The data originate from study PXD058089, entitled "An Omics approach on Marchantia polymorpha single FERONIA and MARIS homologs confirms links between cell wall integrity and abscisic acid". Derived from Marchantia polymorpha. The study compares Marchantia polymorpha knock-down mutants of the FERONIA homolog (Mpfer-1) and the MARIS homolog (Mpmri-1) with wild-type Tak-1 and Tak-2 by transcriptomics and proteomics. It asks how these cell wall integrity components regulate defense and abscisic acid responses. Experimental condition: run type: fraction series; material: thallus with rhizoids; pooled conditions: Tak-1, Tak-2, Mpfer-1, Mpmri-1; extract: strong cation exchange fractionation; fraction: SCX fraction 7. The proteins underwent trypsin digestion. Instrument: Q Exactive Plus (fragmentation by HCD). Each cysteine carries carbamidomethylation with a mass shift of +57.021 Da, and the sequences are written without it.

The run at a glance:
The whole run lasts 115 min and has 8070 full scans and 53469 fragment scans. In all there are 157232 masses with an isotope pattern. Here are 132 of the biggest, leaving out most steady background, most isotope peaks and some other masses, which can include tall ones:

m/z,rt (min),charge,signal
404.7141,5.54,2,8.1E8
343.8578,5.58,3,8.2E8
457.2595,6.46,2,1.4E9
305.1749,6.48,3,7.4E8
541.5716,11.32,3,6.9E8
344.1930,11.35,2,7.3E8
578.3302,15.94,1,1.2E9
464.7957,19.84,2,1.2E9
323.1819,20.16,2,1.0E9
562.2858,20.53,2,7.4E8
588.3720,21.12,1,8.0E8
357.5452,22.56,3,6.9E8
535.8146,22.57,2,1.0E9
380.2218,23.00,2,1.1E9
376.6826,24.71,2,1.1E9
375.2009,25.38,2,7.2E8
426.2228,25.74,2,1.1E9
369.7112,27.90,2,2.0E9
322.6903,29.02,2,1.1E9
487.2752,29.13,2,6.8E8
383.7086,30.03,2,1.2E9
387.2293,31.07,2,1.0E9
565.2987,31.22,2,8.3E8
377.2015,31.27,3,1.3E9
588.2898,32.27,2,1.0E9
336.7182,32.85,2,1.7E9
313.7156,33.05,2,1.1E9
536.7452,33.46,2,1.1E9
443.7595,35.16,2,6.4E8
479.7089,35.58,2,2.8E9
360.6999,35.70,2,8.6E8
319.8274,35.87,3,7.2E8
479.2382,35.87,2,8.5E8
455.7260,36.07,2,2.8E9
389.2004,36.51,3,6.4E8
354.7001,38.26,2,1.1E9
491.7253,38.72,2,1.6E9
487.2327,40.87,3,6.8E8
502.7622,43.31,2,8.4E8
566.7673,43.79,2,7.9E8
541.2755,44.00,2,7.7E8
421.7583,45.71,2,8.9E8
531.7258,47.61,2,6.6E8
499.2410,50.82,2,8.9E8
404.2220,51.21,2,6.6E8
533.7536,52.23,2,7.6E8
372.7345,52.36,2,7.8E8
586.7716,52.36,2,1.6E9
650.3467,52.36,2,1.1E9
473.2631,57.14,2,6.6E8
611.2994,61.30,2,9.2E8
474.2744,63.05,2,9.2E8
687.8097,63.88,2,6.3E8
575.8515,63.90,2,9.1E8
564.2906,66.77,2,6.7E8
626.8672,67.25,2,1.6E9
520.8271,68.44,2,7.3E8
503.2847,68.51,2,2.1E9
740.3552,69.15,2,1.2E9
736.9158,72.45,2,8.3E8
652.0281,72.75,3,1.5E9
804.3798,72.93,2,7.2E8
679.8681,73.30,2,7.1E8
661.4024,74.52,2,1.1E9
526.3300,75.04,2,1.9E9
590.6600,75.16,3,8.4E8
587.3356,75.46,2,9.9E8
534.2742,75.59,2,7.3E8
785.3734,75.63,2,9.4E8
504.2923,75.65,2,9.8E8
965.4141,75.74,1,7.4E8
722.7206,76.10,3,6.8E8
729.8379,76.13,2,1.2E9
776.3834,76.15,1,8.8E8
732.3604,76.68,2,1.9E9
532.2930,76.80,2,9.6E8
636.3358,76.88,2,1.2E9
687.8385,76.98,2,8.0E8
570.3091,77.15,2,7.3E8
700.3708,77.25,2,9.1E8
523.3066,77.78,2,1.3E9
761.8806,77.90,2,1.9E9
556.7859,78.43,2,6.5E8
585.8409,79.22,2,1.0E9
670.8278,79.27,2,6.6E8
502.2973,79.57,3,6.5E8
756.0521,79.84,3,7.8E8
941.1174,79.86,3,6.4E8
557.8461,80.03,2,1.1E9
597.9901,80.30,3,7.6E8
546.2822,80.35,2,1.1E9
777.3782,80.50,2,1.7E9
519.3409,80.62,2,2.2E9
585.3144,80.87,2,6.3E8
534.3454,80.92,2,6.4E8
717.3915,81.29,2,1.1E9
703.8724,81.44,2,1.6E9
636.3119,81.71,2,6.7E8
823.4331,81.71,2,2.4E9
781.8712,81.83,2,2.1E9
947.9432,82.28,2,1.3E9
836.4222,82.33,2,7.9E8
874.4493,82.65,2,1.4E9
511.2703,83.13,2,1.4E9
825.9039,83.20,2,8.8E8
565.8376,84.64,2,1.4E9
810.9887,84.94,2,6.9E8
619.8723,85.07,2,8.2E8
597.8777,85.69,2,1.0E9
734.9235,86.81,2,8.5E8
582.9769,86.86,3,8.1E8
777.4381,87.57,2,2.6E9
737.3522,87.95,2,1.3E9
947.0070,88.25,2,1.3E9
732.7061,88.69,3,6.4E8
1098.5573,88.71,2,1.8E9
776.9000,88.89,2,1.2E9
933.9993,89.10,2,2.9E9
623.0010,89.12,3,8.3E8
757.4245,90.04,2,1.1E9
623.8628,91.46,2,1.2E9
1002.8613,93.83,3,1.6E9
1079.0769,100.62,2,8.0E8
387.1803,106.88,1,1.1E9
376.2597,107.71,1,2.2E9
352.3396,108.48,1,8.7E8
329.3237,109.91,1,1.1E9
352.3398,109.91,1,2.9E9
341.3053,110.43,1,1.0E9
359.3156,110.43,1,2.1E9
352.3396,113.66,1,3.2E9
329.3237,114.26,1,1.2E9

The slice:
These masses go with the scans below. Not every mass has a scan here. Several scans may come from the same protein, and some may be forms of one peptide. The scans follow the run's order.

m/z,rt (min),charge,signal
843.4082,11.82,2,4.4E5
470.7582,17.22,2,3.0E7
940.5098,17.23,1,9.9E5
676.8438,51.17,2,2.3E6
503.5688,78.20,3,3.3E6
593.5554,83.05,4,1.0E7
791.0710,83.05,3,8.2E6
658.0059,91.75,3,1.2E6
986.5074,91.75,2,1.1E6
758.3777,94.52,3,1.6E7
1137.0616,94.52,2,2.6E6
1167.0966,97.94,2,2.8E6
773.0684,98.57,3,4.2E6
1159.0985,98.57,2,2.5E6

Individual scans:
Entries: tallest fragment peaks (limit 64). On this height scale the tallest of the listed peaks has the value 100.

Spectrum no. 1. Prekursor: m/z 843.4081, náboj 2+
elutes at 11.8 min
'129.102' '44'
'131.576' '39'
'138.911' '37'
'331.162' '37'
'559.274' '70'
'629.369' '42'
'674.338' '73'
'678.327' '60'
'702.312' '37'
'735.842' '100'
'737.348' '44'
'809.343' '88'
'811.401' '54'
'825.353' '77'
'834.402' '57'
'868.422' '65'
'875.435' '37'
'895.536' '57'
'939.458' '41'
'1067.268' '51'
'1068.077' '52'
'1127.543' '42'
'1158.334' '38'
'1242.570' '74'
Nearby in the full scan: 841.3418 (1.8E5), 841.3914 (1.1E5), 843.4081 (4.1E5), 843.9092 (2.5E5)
Fragment annotation: y7+ at 674.338; y8+ +H at 811.401; y9+ +G at 868.422; y10+ +A at 939.458; y12+ +ST at 1127.543; y13+ +D at 1242.570; y14++ +L at 678.327; y15++ +D at 735.842; b3+ +SKD at 331.162; b5+ +LD at 559.274; y1-H2O+ at 129.102; precursor-H2O++ at 834.402
Candidate sequences:
1. SKDLDSTAGHSSQAGPK, very high
Protein: ZZ-type domain-containing protein (AXG93_1962s1510, A0A176WEE7)

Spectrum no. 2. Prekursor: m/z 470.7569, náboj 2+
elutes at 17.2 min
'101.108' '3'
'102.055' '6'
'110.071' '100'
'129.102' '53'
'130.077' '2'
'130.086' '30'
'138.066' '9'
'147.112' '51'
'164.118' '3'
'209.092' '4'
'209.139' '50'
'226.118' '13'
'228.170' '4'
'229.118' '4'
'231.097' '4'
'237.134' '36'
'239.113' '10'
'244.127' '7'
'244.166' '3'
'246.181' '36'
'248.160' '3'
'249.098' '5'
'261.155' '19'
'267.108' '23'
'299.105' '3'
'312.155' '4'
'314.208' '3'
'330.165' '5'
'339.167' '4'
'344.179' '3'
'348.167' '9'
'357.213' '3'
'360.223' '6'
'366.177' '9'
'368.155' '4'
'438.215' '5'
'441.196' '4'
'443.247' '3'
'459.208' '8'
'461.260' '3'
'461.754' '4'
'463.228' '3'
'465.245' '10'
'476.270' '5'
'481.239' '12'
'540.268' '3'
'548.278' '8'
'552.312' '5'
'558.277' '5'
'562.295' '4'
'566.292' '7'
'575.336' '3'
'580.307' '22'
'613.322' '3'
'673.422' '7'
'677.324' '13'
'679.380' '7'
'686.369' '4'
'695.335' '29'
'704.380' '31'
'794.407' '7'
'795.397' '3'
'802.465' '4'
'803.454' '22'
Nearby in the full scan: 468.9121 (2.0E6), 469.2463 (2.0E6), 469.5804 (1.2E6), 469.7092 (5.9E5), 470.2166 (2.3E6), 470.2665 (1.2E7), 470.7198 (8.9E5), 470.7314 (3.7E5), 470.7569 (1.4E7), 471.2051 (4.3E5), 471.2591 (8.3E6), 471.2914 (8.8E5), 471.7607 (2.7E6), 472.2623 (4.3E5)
Fragment annotation: y1+ +K at 147.112; y2+ +V at 246.181; y4+ +TE at 476.270; y5+ +V at 575.336; y6+ +E at 704.380; y7+ +V at 803.454; b2+ +HV at 237.134; b3+ +E at 366.177; b4+ +V at 465.245; b5+ +T at 566.292; b6+ +E at 695.335; b6++ at 348.167; b7+ +V at 794.407; y1-H2O+ at 129.102; y1-NH3+ at 130.086; y2-H2O+ at 228.170; y3-H2O+ at 357.213; y6-H2O+ at 686.369; y6-NH3++ at 344.179; b5-H2O+ at 548.278; b6-H2O+ at 677.324; b6-H2O++ at 339.167; a2+ at 209.139; precursor-H2O++ at 461.754; internal VE at 229.118; internal TE at 231.097; internal EVT-H2O at 312.155; internal EVT at 330.165; internal EVTE at 459.208; immonium K at 101.108; immonium E at 102.055; immonium H at 110.071
Candidate sequences:
1. HVEVTEVK, very high
Protein: Nucleolar protein 56 (AXG93_2415s1090, A0A176VUP9)
Probable second peptide in the scan: HETLVVNK [z=2] - y2+ at 261.155; b2+ at 267.108; y3+ at 360.223; b3+ at 368.155; b4+ at 481.239; b5+ at 580.307; y6+ at 673.422; b6+ at 679.380; y7+ at 802.465

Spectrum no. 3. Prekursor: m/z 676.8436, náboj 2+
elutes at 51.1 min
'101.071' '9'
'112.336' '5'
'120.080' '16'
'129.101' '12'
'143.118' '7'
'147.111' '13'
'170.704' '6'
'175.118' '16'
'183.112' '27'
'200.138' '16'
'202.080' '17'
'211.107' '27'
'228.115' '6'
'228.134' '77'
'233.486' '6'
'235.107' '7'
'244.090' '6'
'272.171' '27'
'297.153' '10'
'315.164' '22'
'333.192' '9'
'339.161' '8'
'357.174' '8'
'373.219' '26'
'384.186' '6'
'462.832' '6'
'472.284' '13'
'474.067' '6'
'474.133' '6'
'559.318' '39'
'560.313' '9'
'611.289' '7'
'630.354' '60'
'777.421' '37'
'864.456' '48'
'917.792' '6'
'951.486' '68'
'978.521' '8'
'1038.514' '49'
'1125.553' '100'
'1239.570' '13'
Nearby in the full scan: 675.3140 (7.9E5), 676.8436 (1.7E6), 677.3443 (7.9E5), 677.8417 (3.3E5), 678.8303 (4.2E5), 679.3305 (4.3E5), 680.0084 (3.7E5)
Fragment annotation: y1+ +R at 175.118; y2+ +P at 272.171; y3+ +T at 373.219; y4+ +V at 472.284; y5+ +S at 559.318; y6+ +A at 630.354; y7+ +F at 777.421; y8+ +S at 864.456; y9+ +S at 951.486; y10+ +S at 1038.514; y11+ +S at 1125.553; b2+ +LN at 228.134; b3+ +S at 315.164; y12-H2O++ at 611.289; b2-NH3+ at 211.107; b3-H2O+ at 297.153; b4-H2O+ at 384.186; a2+ at 200.138; internal NS at 202.080; internal SF at 235.107; immonium F at 120.080
Candidate sequences:
1. LNSSSSFASVTPR, very high
Protein: ZZ-type domain-containing protein (AXG93_1962s1510, A0A176WEE7)

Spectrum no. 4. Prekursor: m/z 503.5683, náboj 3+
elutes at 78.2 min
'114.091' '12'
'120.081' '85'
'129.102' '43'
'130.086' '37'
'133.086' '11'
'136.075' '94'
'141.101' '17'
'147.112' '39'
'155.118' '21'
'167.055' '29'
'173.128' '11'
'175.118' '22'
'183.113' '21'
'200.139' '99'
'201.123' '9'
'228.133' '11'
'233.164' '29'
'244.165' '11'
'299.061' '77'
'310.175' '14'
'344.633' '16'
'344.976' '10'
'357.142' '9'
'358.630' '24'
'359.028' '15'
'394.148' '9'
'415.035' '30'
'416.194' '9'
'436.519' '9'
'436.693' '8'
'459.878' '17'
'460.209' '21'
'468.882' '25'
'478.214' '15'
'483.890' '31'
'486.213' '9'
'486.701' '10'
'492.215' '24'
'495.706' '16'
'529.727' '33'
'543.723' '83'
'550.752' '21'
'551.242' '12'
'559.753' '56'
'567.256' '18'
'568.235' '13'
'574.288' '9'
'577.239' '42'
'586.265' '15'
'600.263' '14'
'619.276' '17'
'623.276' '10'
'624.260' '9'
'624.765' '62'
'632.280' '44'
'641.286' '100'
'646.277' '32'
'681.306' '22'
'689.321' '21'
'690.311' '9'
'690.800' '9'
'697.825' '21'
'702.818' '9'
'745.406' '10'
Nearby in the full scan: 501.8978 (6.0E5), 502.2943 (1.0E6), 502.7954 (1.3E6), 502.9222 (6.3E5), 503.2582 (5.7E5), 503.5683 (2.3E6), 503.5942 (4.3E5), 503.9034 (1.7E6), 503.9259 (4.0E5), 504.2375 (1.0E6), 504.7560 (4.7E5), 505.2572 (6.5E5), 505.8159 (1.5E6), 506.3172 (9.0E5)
Fragment annotation: nothing assigned
Candidate sequences: unknown

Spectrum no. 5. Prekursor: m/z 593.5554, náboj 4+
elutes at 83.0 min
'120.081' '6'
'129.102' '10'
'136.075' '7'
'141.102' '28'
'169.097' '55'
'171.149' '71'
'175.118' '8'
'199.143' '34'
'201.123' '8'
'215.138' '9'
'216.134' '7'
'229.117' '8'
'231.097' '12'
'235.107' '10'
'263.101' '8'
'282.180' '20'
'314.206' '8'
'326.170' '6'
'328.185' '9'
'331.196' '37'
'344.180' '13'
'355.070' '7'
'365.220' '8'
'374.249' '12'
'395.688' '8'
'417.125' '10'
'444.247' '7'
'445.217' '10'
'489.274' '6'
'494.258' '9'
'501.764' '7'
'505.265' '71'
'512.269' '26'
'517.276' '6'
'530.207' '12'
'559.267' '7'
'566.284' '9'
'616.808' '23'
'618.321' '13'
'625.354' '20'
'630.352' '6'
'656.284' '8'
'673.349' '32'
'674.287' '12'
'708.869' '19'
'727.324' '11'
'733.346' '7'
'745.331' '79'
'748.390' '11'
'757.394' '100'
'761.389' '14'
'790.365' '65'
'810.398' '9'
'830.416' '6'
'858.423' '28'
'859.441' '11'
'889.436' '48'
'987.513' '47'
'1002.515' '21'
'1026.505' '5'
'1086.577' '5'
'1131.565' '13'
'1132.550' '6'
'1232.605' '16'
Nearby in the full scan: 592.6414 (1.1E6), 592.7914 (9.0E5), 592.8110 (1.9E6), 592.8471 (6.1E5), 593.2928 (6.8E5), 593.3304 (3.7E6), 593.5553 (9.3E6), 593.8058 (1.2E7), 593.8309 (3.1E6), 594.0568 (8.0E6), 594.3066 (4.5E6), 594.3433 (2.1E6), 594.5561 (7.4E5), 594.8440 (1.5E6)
Fragment annotation: y1+ +R at 175.118; y3+ +KA at 374.249; y4+ +D at 489.274; y5+ +E at 618.321; y6+ +D at 733.346; y7+ +G at 790.365; y7++ at 395.688; y8+ +V at 889.436; y8++ at 445.217; y9+ +I at 1002.515; y9++ at 501.764; y10+ +E at 1131.565; y10++ at 566.284; y11+ +T at 1232.605; y11++ at 616.808; y12++ +L at 673.349; y13++ +A at 708.869; y14++ +P at 757.394; y14+++ at 505.265; b2+ +SK at 216.134; b4+ +LD at 444.247; b5+ +D at 559.267; b7+ +DA at 745.331; b8+ +I at 858.423; b10+ +PA at 1026.505; y14-H2O++ at 748.390; b6-H2O+ at 656.284; b7-H2O+ at 727.324; internal PA-CO at 141.102; internal PA at 169.097; internal LD-CO at 201.123; internal LT at 215.138; internal LD at 229.117; internal TE at 231.097; internal AIP at 282.180; internal LTE-H2O at 326.170; internal LTE at 344.180; internal DDDA at 417.125; internal PALTE at 512.269; internal PALTEI at 625.354
Candidate sequences:
1. SKLDDDAIPALTEIVGDEDKAR, very high
Protein: Nucleolar protein 56 (AXG93_2415s1090, A0A176VUP9)

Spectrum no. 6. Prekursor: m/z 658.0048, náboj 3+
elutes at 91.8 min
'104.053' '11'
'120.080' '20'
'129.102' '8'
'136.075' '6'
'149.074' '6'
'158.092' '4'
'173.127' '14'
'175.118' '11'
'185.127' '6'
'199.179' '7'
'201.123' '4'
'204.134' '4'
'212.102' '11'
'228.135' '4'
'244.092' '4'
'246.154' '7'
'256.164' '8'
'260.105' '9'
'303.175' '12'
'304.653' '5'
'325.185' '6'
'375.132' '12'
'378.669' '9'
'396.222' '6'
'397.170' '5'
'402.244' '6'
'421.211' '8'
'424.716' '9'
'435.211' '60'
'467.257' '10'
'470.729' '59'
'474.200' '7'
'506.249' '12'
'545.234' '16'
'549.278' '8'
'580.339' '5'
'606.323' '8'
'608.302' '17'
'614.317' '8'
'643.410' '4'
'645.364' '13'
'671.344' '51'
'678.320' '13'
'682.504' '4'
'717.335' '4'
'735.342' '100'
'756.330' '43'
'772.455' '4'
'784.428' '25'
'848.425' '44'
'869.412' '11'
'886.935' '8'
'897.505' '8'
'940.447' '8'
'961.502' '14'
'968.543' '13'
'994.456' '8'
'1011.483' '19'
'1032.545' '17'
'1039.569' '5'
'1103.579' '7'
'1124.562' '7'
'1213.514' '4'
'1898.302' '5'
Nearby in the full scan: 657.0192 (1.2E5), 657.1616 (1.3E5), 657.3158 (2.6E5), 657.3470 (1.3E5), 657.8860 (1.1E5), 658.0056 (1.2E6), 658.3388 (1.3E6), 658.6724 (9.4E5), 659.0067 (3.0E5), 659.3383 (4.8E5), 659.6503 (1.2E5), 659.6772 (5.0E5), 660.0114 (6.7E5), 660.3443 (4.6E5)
Fragment annotation: y1+ +R at 175.118; y2+ +A at 246.154; y3+ +G at 303.175; y4+ +V at 402.244; y5+ +M[+15.9949] at 549.278; y6+ +E at 678.320; y7+ +G at 735.342; y8+ +I at 848.425; y8++ at 424.716; y9+ +L at 961.502; y10+ +A at 1032.545; y11+ +A at 1103.579; y18+++ at 614.317; b2+ +MQ at 260.105; b3+ +D at 375.132; b4+ +V at 474.200; b5+ +A at 545.234; b7+ +PN at 756.330; b8+ +L at 869.412; b9+ +A at 940.447; b10+ +A at 1011.483; b11+ +L at 1124.562; y1-NH3+ at 158.092; y7-CH4SO+ at 671.344; y7-H2O+ at 717.335; y8-CH4SO+ at 784.428; y9-CH4SO+ at 897.505; y10-CH4SO+ at 968.543; b10-NH3+ at 994.456; internal LA at 185.127; internal PN at 212.102; internal NL at 228.135; internal QD at 244.092; internal LAA at 256.164; internal PNL at 325.185; internal APNL at 396.222; internal PNLAA at 467.257; internal PNLAAL at 580.339; immonium M at 104.053
Candidate sequences:
1. MQDVAPNLAALIGEM[+15.9949]VGAR, very high
Protein: Nucleolar protein 56 (AXG93_2415s1090, A0A176VUP9)

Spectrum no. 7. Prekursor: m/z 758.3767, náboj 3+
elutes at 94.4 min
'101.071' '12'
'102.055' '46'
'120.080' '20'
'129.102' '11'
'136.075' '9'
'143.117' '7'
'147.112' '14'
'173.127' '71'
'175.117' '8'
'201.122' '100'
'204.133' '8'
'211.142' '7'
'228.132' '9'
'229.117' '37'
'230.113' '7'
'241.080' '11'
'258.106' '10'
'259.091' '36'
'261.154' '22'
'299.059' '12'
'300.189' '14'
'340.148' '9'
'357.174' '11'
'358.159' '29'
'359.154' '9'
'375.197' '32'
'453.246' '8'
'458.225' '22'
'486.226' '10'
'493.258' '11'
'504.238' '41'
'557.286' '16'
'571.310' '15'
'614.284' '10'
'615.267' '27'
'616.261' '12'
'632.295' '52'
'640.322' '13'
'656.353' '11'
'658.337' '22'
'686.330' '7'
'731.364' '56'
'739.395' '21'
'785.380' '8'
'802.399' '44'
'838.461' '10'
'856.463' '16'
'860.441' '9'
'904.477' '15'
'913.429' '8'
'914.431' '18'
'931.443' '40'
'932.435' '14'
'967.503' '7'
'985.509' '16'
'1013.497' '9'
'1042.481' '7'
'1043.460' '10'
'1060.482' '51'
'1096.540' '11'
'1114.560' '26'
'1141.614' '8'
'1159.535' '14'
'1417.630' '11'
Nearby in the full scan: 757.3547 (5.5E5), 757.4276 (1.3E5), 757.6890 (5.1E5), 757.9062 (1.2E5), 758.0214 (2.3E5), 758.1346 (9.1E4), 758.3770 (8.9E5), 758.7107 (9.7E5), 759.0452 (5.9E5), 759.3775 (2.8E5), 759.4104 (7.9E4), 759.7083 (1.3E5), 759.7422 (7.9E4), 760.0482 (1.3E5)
Fragment annotation: y1+ +K at 147.112; y2+ +G at 204.133; y3+ +G at 261.154; y4+ +N at 375.197; y5+ +E at 504.238; y6+ +Q at 632.295; y7+ +V at 731.364; y8+ +A at 802.399; y9+ +E at 931.443; y10+ +E at 1060.482; y13+ +EEV at 1417.630; b2+ +TV at 201.122; b3+ +V at 300.189; b6+ +TQE at 658.337; b9+ +VVE at 985.509; b10+ +E at 1114.560; y1-H2O+ at 129.102; y5-H2O+ at 486.226; y6-H2O+ at 614.284; y6-NH3+ at 615.267; y8-NH3+ at 785.380; y9-H2O+ at 913.429; y10-H2O+ at 1042.481; y10-NH3+ at 1043.460; b6-H2O+ at 640.322; b7-H2O+ at 739.395; b8-H2O+ at 838.461; b9-H2O+ at 967.503; b10-H2O+ at 1096.540; a2+ at 173.127; internal VQ at 228.132; internal EV at 229.117; internal TQ at 230.113; internal EE-H2O at 241.080; internal QE at 258.106; internal EE at 259.091; internal VEE-H2O at 340.148; internal QEV at 357.174; internal VEE at 358.159; internal TQE at 359.154; internal VTQE at 458.225; immonium Q at 101.071; immonium E at 102.055
Candidate sequences:
1. TVVTQEVVEEVEEAVQENGGK, very high
Protein: Nucleolar protein 56 (AXG93_2415s1090, A0A176VUP9)

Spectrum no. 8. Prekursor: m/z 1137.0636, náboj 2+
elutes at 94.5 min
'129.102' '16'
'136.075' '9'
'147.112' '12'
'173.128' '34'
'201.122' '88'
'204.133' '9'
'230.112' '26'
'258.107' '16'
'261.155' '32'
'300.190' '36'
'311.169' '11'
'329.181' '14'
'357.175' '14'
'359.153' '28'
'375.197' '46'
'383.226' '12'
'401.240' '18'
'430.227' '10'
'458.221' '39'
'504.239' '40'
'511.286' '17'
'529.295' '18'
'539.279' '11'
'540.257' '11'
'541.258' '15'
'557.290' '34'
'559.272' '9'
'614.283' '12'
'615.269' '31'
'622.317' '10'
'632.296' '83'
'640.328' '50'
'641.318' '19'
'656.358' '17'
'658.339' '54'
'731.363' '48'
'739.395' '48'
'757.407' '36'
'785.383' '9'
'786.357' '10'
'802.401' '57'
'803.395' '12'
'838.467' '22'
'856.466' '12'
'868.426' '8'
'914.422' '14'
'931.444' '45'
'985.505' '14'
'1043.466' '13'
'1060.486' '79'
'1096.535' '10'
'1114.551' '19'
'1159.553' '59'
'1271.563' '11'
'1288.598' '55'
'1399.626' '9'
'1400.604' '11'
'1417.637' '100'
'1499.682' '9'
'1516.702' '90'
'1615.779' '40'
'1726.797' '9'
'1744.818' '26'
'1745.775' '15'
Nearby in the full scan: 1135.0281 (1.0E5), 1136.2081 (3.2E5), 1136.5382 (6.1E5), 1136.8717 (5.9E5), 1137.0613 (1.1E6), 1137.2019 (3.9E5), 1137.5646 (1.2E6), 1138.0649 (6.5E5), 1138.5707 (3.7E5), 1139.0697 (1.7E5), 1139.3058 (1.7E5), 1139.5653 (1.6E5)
The same neutral mass as scan 7, at another charge and at about the same time. Shared peaks include that scan's y4+, y5+, y6+, y7+, y8+, y9+, y10+ and y13+.
Fragment annotation: y1+ +K at 147.112; y2+ +G at 204.133; y3+ +G at 261.155; y4+ +N at 375.197; y5+ +E at 504.239; y6+ +Q at 632.296; y7+ +V at 731.363; y8+ +A at 802.401; y9+ +E at 931.444; y10+ +E at 1060.486; y11+ +V at 1159.553; y12+ +E at 1288.598; y13+ +E at 1417.637; y14+ +V at 1516.702; y15+ +V at 1615.779; y16+ +E at 1744.818; b2+ +TV at 201.122; b3+ +V at 300.190; b4+ +T at 401.240; b5+ +Q at 529.295; b6+ +E at 658.339; b7+ +V at 757.407; b8+ +V at 856.466; b10+ +EE at 1114.551; y1-H2O+ at 129.102; y6-H2O+ at 614.283; y6-NH3+ at 615.269; y8-NH3+ at 785.383; y9-NH3+ at 914.422; y10-NH3+ at 1043.466; y12-NH3+ at 1271.563; y13-H2O+ at 1399.626; y13-NH3+ at 1400.604; y14-NH3+ at 1499.682; y16-H2O+ at 1726.797; b4-H2O+ at 383.226; b5-H2O+ at 511.286; b6-H2O+ at 640.328; b7-H2O+ at 739.395; b8-H2O+ at 838.467; a2+ at 173.128; internal TQ at 230.112; internal QE at 258.107; internal VTQ-H2O at 311.169; internal VTQ at 329.181; internal QEV at 357.175; internal TQE at 359.153; internal VTQE at 458.221
Candidate sequences:
1. TVVTQEVVEEVEEAVQENGGK, very high
Protein: Nucleolar protein 56 (AXG93_2415s1090, A0A176VUP9)

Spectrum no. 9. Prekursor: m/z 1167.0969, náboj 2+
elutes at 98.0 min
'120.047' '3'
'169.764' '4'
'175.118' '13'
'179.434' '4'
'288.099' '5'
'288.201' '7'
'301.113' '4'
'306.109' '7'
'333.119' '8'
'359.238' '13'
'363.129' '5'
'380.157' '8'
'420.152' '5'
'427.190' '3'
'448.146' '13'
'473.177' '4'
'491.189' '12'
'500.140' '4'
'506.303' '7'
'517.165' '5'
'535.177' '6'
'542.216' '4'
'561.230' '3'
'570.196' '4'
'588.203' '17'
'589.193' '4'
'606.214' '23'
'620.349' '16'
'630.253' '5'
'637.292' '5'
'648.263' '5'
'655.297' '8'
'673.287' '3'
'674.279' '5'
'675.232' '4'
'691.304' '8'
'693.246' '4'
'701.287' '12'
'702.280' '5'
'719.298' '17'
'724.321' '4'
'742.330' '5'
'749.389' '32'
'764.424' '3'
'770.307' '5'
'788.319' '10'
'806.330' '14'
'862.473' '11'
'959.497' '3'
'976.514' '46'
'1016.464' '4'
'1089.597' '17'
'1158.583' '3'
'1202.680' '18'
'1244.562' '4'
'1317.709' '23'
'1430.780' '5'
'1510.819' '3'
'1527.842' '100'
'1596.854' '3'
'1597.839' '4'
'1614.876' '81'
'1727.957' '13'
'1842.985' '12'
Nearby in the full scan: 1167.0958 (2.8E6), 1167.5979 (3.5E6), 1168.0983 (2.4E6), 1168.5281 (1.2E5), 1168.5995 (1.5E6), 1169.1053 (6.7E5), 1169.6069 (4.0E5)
Fragment annotation: y1+ +R at 175.118; y2+ +L at 288.201; y3+ +A at 359.238; y4+ +F at 506.303; y5+ +N at 620.349; y6+ +E at 749.389; y7+ +I at 862.473; y8+ +N at 976.514; y9+ +I at 1089.597; y10+ +L at 1202.680; y11+ +D at 1317.709; y12+ +I at 1430.780; y13+ +P at 1527.842; y13++ at 764.424; y14+ +S at 1614.876; y15+ +I at 1727.957; y16+ +D at 1842.985; b3+ +ASM[+15.9949] at 306.109; b4+ +G at 363.129; b5+ +Q at 491.189; b6+ +D at 606.214; b7+ +I at 719.298; b8+ +S at 806.330; b10+ +PI at 1016.464; y13-NH3+ at 1510.819; y14-H2O+ at 1596.854; y14-NH3+ at 1597.839; b3-H2O+ at 288.099; b5-CH4SO+ at 427.190; b5-H2O+ at 473.177; b6-CH4SO+ at 542.216; b6-H2O+ at 588.203; b6-NH3+ at 589.193; b7-CH4SO+ at 655.297; b7-H2O+ at 701.287; b8-CH4SO+ at 742.330; b8-H2O+ at 788.319; a7+ at 691.304; internal GQD at 301.113; internal M[+15.9949]GQ at 333.119; internal SM[+15.9949]GQ at 420.152; internal M[+15.9949]GQD at 448.146
Candidate sequences:
1. ASM[+15.9949]GQDISPIDLINIENFALR, very high
Protein: Nucleolar protein 56 (AXG93_2415s1090, A0A176VUP9)

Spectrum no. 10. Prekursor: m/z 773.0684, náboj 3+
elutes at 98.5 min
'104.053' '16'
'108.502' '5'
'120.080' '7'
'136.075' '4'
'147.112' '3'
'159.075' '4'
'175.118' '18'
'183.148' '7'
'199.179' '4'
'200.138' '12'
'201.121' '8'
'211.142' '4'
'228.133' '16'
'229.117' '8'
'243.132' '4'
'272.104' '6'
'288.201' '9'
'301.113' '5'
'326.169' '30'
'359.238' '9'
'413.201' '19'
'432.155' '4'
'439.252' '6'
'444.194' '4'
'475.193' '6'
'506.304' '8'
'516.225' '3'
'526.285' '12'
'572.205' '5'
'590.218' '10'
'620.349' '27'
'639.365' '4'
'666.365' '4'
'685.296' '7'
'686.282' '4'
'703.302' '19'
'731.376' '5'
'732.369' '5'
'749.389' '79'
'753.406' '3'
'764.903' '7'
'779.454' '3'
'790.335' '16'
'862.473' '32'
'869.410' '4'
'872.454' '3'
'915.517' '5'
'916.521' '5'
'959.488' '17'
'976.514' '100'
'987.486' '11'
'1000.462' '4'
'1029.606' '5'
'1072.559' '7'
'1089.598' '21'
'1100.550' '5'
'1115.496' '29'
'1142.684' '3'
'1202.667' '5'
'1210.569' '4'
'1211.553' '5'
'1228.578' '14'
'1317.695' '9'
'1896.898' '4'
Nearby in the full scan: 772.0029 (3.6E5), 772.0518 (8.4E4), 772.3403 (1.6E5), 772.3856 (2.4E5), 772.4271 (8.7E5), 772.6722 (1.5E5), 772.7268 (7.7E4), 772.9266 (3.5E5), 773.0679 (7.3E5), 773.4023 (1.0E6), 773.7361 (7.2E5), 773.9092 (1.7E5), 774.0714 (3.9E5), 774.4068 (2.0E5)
Against scan 9, the neutral mass is about 16.00 Da lighter. The peaks in common include scan 9's y3+, y4+, y5+, y6+, y7+, y8+, y9+ and y11+. Shifted by that mass: scan 9's b5+ to 475.193, b6+ to 590.218, b7+ to 703.302, b8+ to 790.335, b10+ to 1000.462.
Fragment annotation: y1+ +R at 175.118; y2+ +L at 288.201; y3+ +A at 359.238; y4+ +F at 506.304; y5+ +N at 620.349; y6+ +E at 749.389; y7+ +I at 862.473; y8+ +N at 976.514; y9+ +I at 1089.598; y11+ +DL at 1317.695; b2+ +AS at 159.075; b5+ +MGQ at 475.193; b6+ +D at 590.218; b7+ +I at 703.302; b8+ +S at 790.335; b10+ +PI at 1000.462; b11+ +D at 1115.496; b12+ +L at 1228.578; y6-H2O+ at 731.376; y6-NH3+ at 732.369; y8-NH3+ at 959.488; b3-H2O+ at 272.104; b6-H2O+ at 572.205; b7-H2O+ at 685.296; b7-NH3+ at 686.282; b12-H2O+ at 1210.569; b12-NH3+ at 1211.553; internal PI-CO at 183.148; internal IN-CO at 200.138; internal IS at 201.121; internal PI at 211.142; internal IN at 228.133; internal DI at 229.117; internal IE at 243.132; internal GQD at 301.113; internal PID at 326.169; internal DISP at 413.201; internal MGQD at 432.155; internal PIDL at 439.252; immonium M at 104.053; immonium F at 120.080
Candidate sequences:
1. ASMGQDISPIDLINIENFALR, very high
Protein: Nucleolar protein 56 (AXG93_2415s1090, A0A176VUP9)

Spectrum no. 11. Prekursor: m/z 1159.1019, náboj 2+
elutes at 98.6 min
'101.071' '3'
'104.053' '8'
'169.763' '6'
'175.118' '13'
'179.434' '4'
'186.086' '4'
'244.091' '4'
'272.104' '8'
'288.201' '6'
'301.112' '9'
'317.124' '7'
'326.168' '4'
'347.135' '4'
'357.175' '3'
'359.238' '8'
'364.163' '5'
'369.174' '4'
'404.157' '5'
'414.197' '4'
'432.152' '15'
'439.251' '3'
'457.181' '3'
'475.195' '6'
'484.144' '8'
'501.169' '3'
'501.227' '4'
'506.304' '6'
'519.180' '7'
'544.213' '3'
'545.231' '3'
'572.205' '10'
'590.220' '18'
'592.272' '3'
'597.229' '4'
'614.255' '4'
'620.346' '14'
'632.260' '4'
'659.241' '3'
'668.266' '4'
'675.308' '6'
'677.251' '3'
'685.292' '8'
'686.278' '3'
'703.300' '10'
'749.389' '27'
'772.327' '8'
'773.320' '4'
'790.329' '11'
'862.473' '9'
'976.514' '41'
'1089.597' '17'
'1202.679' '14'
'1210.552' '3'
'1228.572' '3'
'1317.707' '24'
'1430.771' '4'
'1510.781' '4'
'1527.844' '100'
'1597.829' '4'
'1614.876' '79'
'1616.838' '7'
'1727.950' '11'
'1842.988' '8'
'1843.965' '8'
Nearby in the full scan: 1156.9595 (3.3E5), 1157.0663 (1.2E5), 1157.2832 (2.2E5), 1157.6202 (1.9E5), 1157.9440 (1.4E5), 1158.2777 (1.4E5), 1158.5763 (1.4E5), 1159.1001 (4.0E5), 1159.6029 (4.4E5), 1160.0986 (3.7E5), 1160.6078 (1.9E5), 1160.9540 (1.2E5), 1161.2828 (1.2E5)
The same neutral mass as scan 10, at another charge and at about the same time. Shared peaks include scan 10's y3+, y4+, y5+, y6+, y7+, y8+, y9+ and y11+.
Fragment annotation: y1+ +R at 175.118; y2+ +L at 288.201; y3+ +A at 359.238; y4+ +F at 506.304; y5+ +N at 620.346; y6+ +E at 749.389; y7+ +I at 862.473; y8+ +N at 976.514; y9+ +I at 1089.597; y10+ +L at 1202.679; y11+ +D at 1317.707; y13+ +PI at 1527.844; y14+ +S at 1614.876; y15+ +I at 1727.950; y16+ +D at 1842.988; b4+ at 347.135; b5+ +Q at 475.195; b6+ +D at 590.220; b7+ +I at 703.300; b8+ +S at 790.329; b12+ at 1228.572; b3-H2O+ at 272.104; b5-H2O+ at 457.181; b6-H2O+ at 572.205; b7-H2O+ at 685.292; b7-NH3+ at 686.278; b8-H2O+ at 772.327; a7+ at 675.308; internal GQ at 186.086; internal QD at 244.091; internal GQD at 301.112; internal MGQ at 317.124; internal PID at 326.168; internal QDI at 357.175; internal SMGQ at 404.157; internal GQDI at 414.197; internal MGQD at 432.152; internal PIDL at 439.251; immonium Q at 101.071; immonium M at 104.053
Candidate sequences:
1. ASMGQDISPIDLINIENFALR, very high
Protein: Nucleolar protein 56 (AXG93_2415s1090, A0A176VUP9)

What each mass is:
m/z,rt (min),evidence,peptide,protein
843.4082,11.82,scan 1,SKDLDSTAGHSSQAGPK,ZZ-type domain-containing protein (A0A176WEE7)
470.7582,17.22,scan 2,HVEVTEVK,Nucleolar protein 56 (A0A176VUP9)
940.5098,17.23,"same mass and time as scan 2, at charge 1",HVEVTEVK,Nucleolar protein 56 (A0A176VUP9)
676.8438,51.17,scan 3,LNSSSSFASVTPR,ZZ-type domain-containing protein (A0A176WEE7)
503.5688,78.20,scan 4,unassigned,-
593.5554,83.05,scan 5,SKLDDDAIPALTEIVGDEDKAR,Nucleolar protein 56 (A0A176VUP9)
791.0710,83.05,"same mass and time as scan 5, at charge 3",SKLDDDAIPALTEIVGDEDKAR,Nucleolar protein 56 (A0A176VUP9)
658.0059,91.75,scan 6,MQDVAPNLAALIGEM[+15.9949]VGAR,Nucleolar protein 56 (A0A176VUP9)
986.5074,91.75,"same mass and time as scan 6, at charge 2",MQDVAPNLAALIGEM[+15.9949]VGAR,Nucleolar protein 56 (A0A176VUP9)
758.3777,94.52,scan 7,TVVTQEVVEEVEEAVQENGGK,Nucleolar protein 56 (A0A176VUP9)
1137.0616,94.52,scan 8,TVVTQEVVEEVEEAVQENGGK,Nucleolar protein 56 (A0A176VUP9)
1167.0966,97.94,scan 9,ASM[+15.9949]GQDISPIDLINIENFALR,Nucleolar protein 56 (A0A176VUP9)
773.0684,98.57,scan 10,ASMGQDISPIDLINIENFALR,Nucleolar protein 56 (A0A176VUP9)
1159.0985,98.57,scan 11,ASMGQDISPIDLINIENFALR,Nucleolar protein 56 (A0A176VUP9)

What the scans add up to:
- Scans 1 and 3: 2 peptides of ZZ-type domain-containing protein (AXG93_1962s1510, A0A176WEE7). These scans cover residues 514-530 and 672-684 of its 804 residues.
- Scans 2, 5, 6, 7, 8, 9, 10 and 11: 5 peptides of Nucleolar protein 56 (AXG93_2415s1090, A0A176VUP9). These scans cover residues 268-289, 297-317, 336-354, 561-581 and 587-594 of its 618 residues.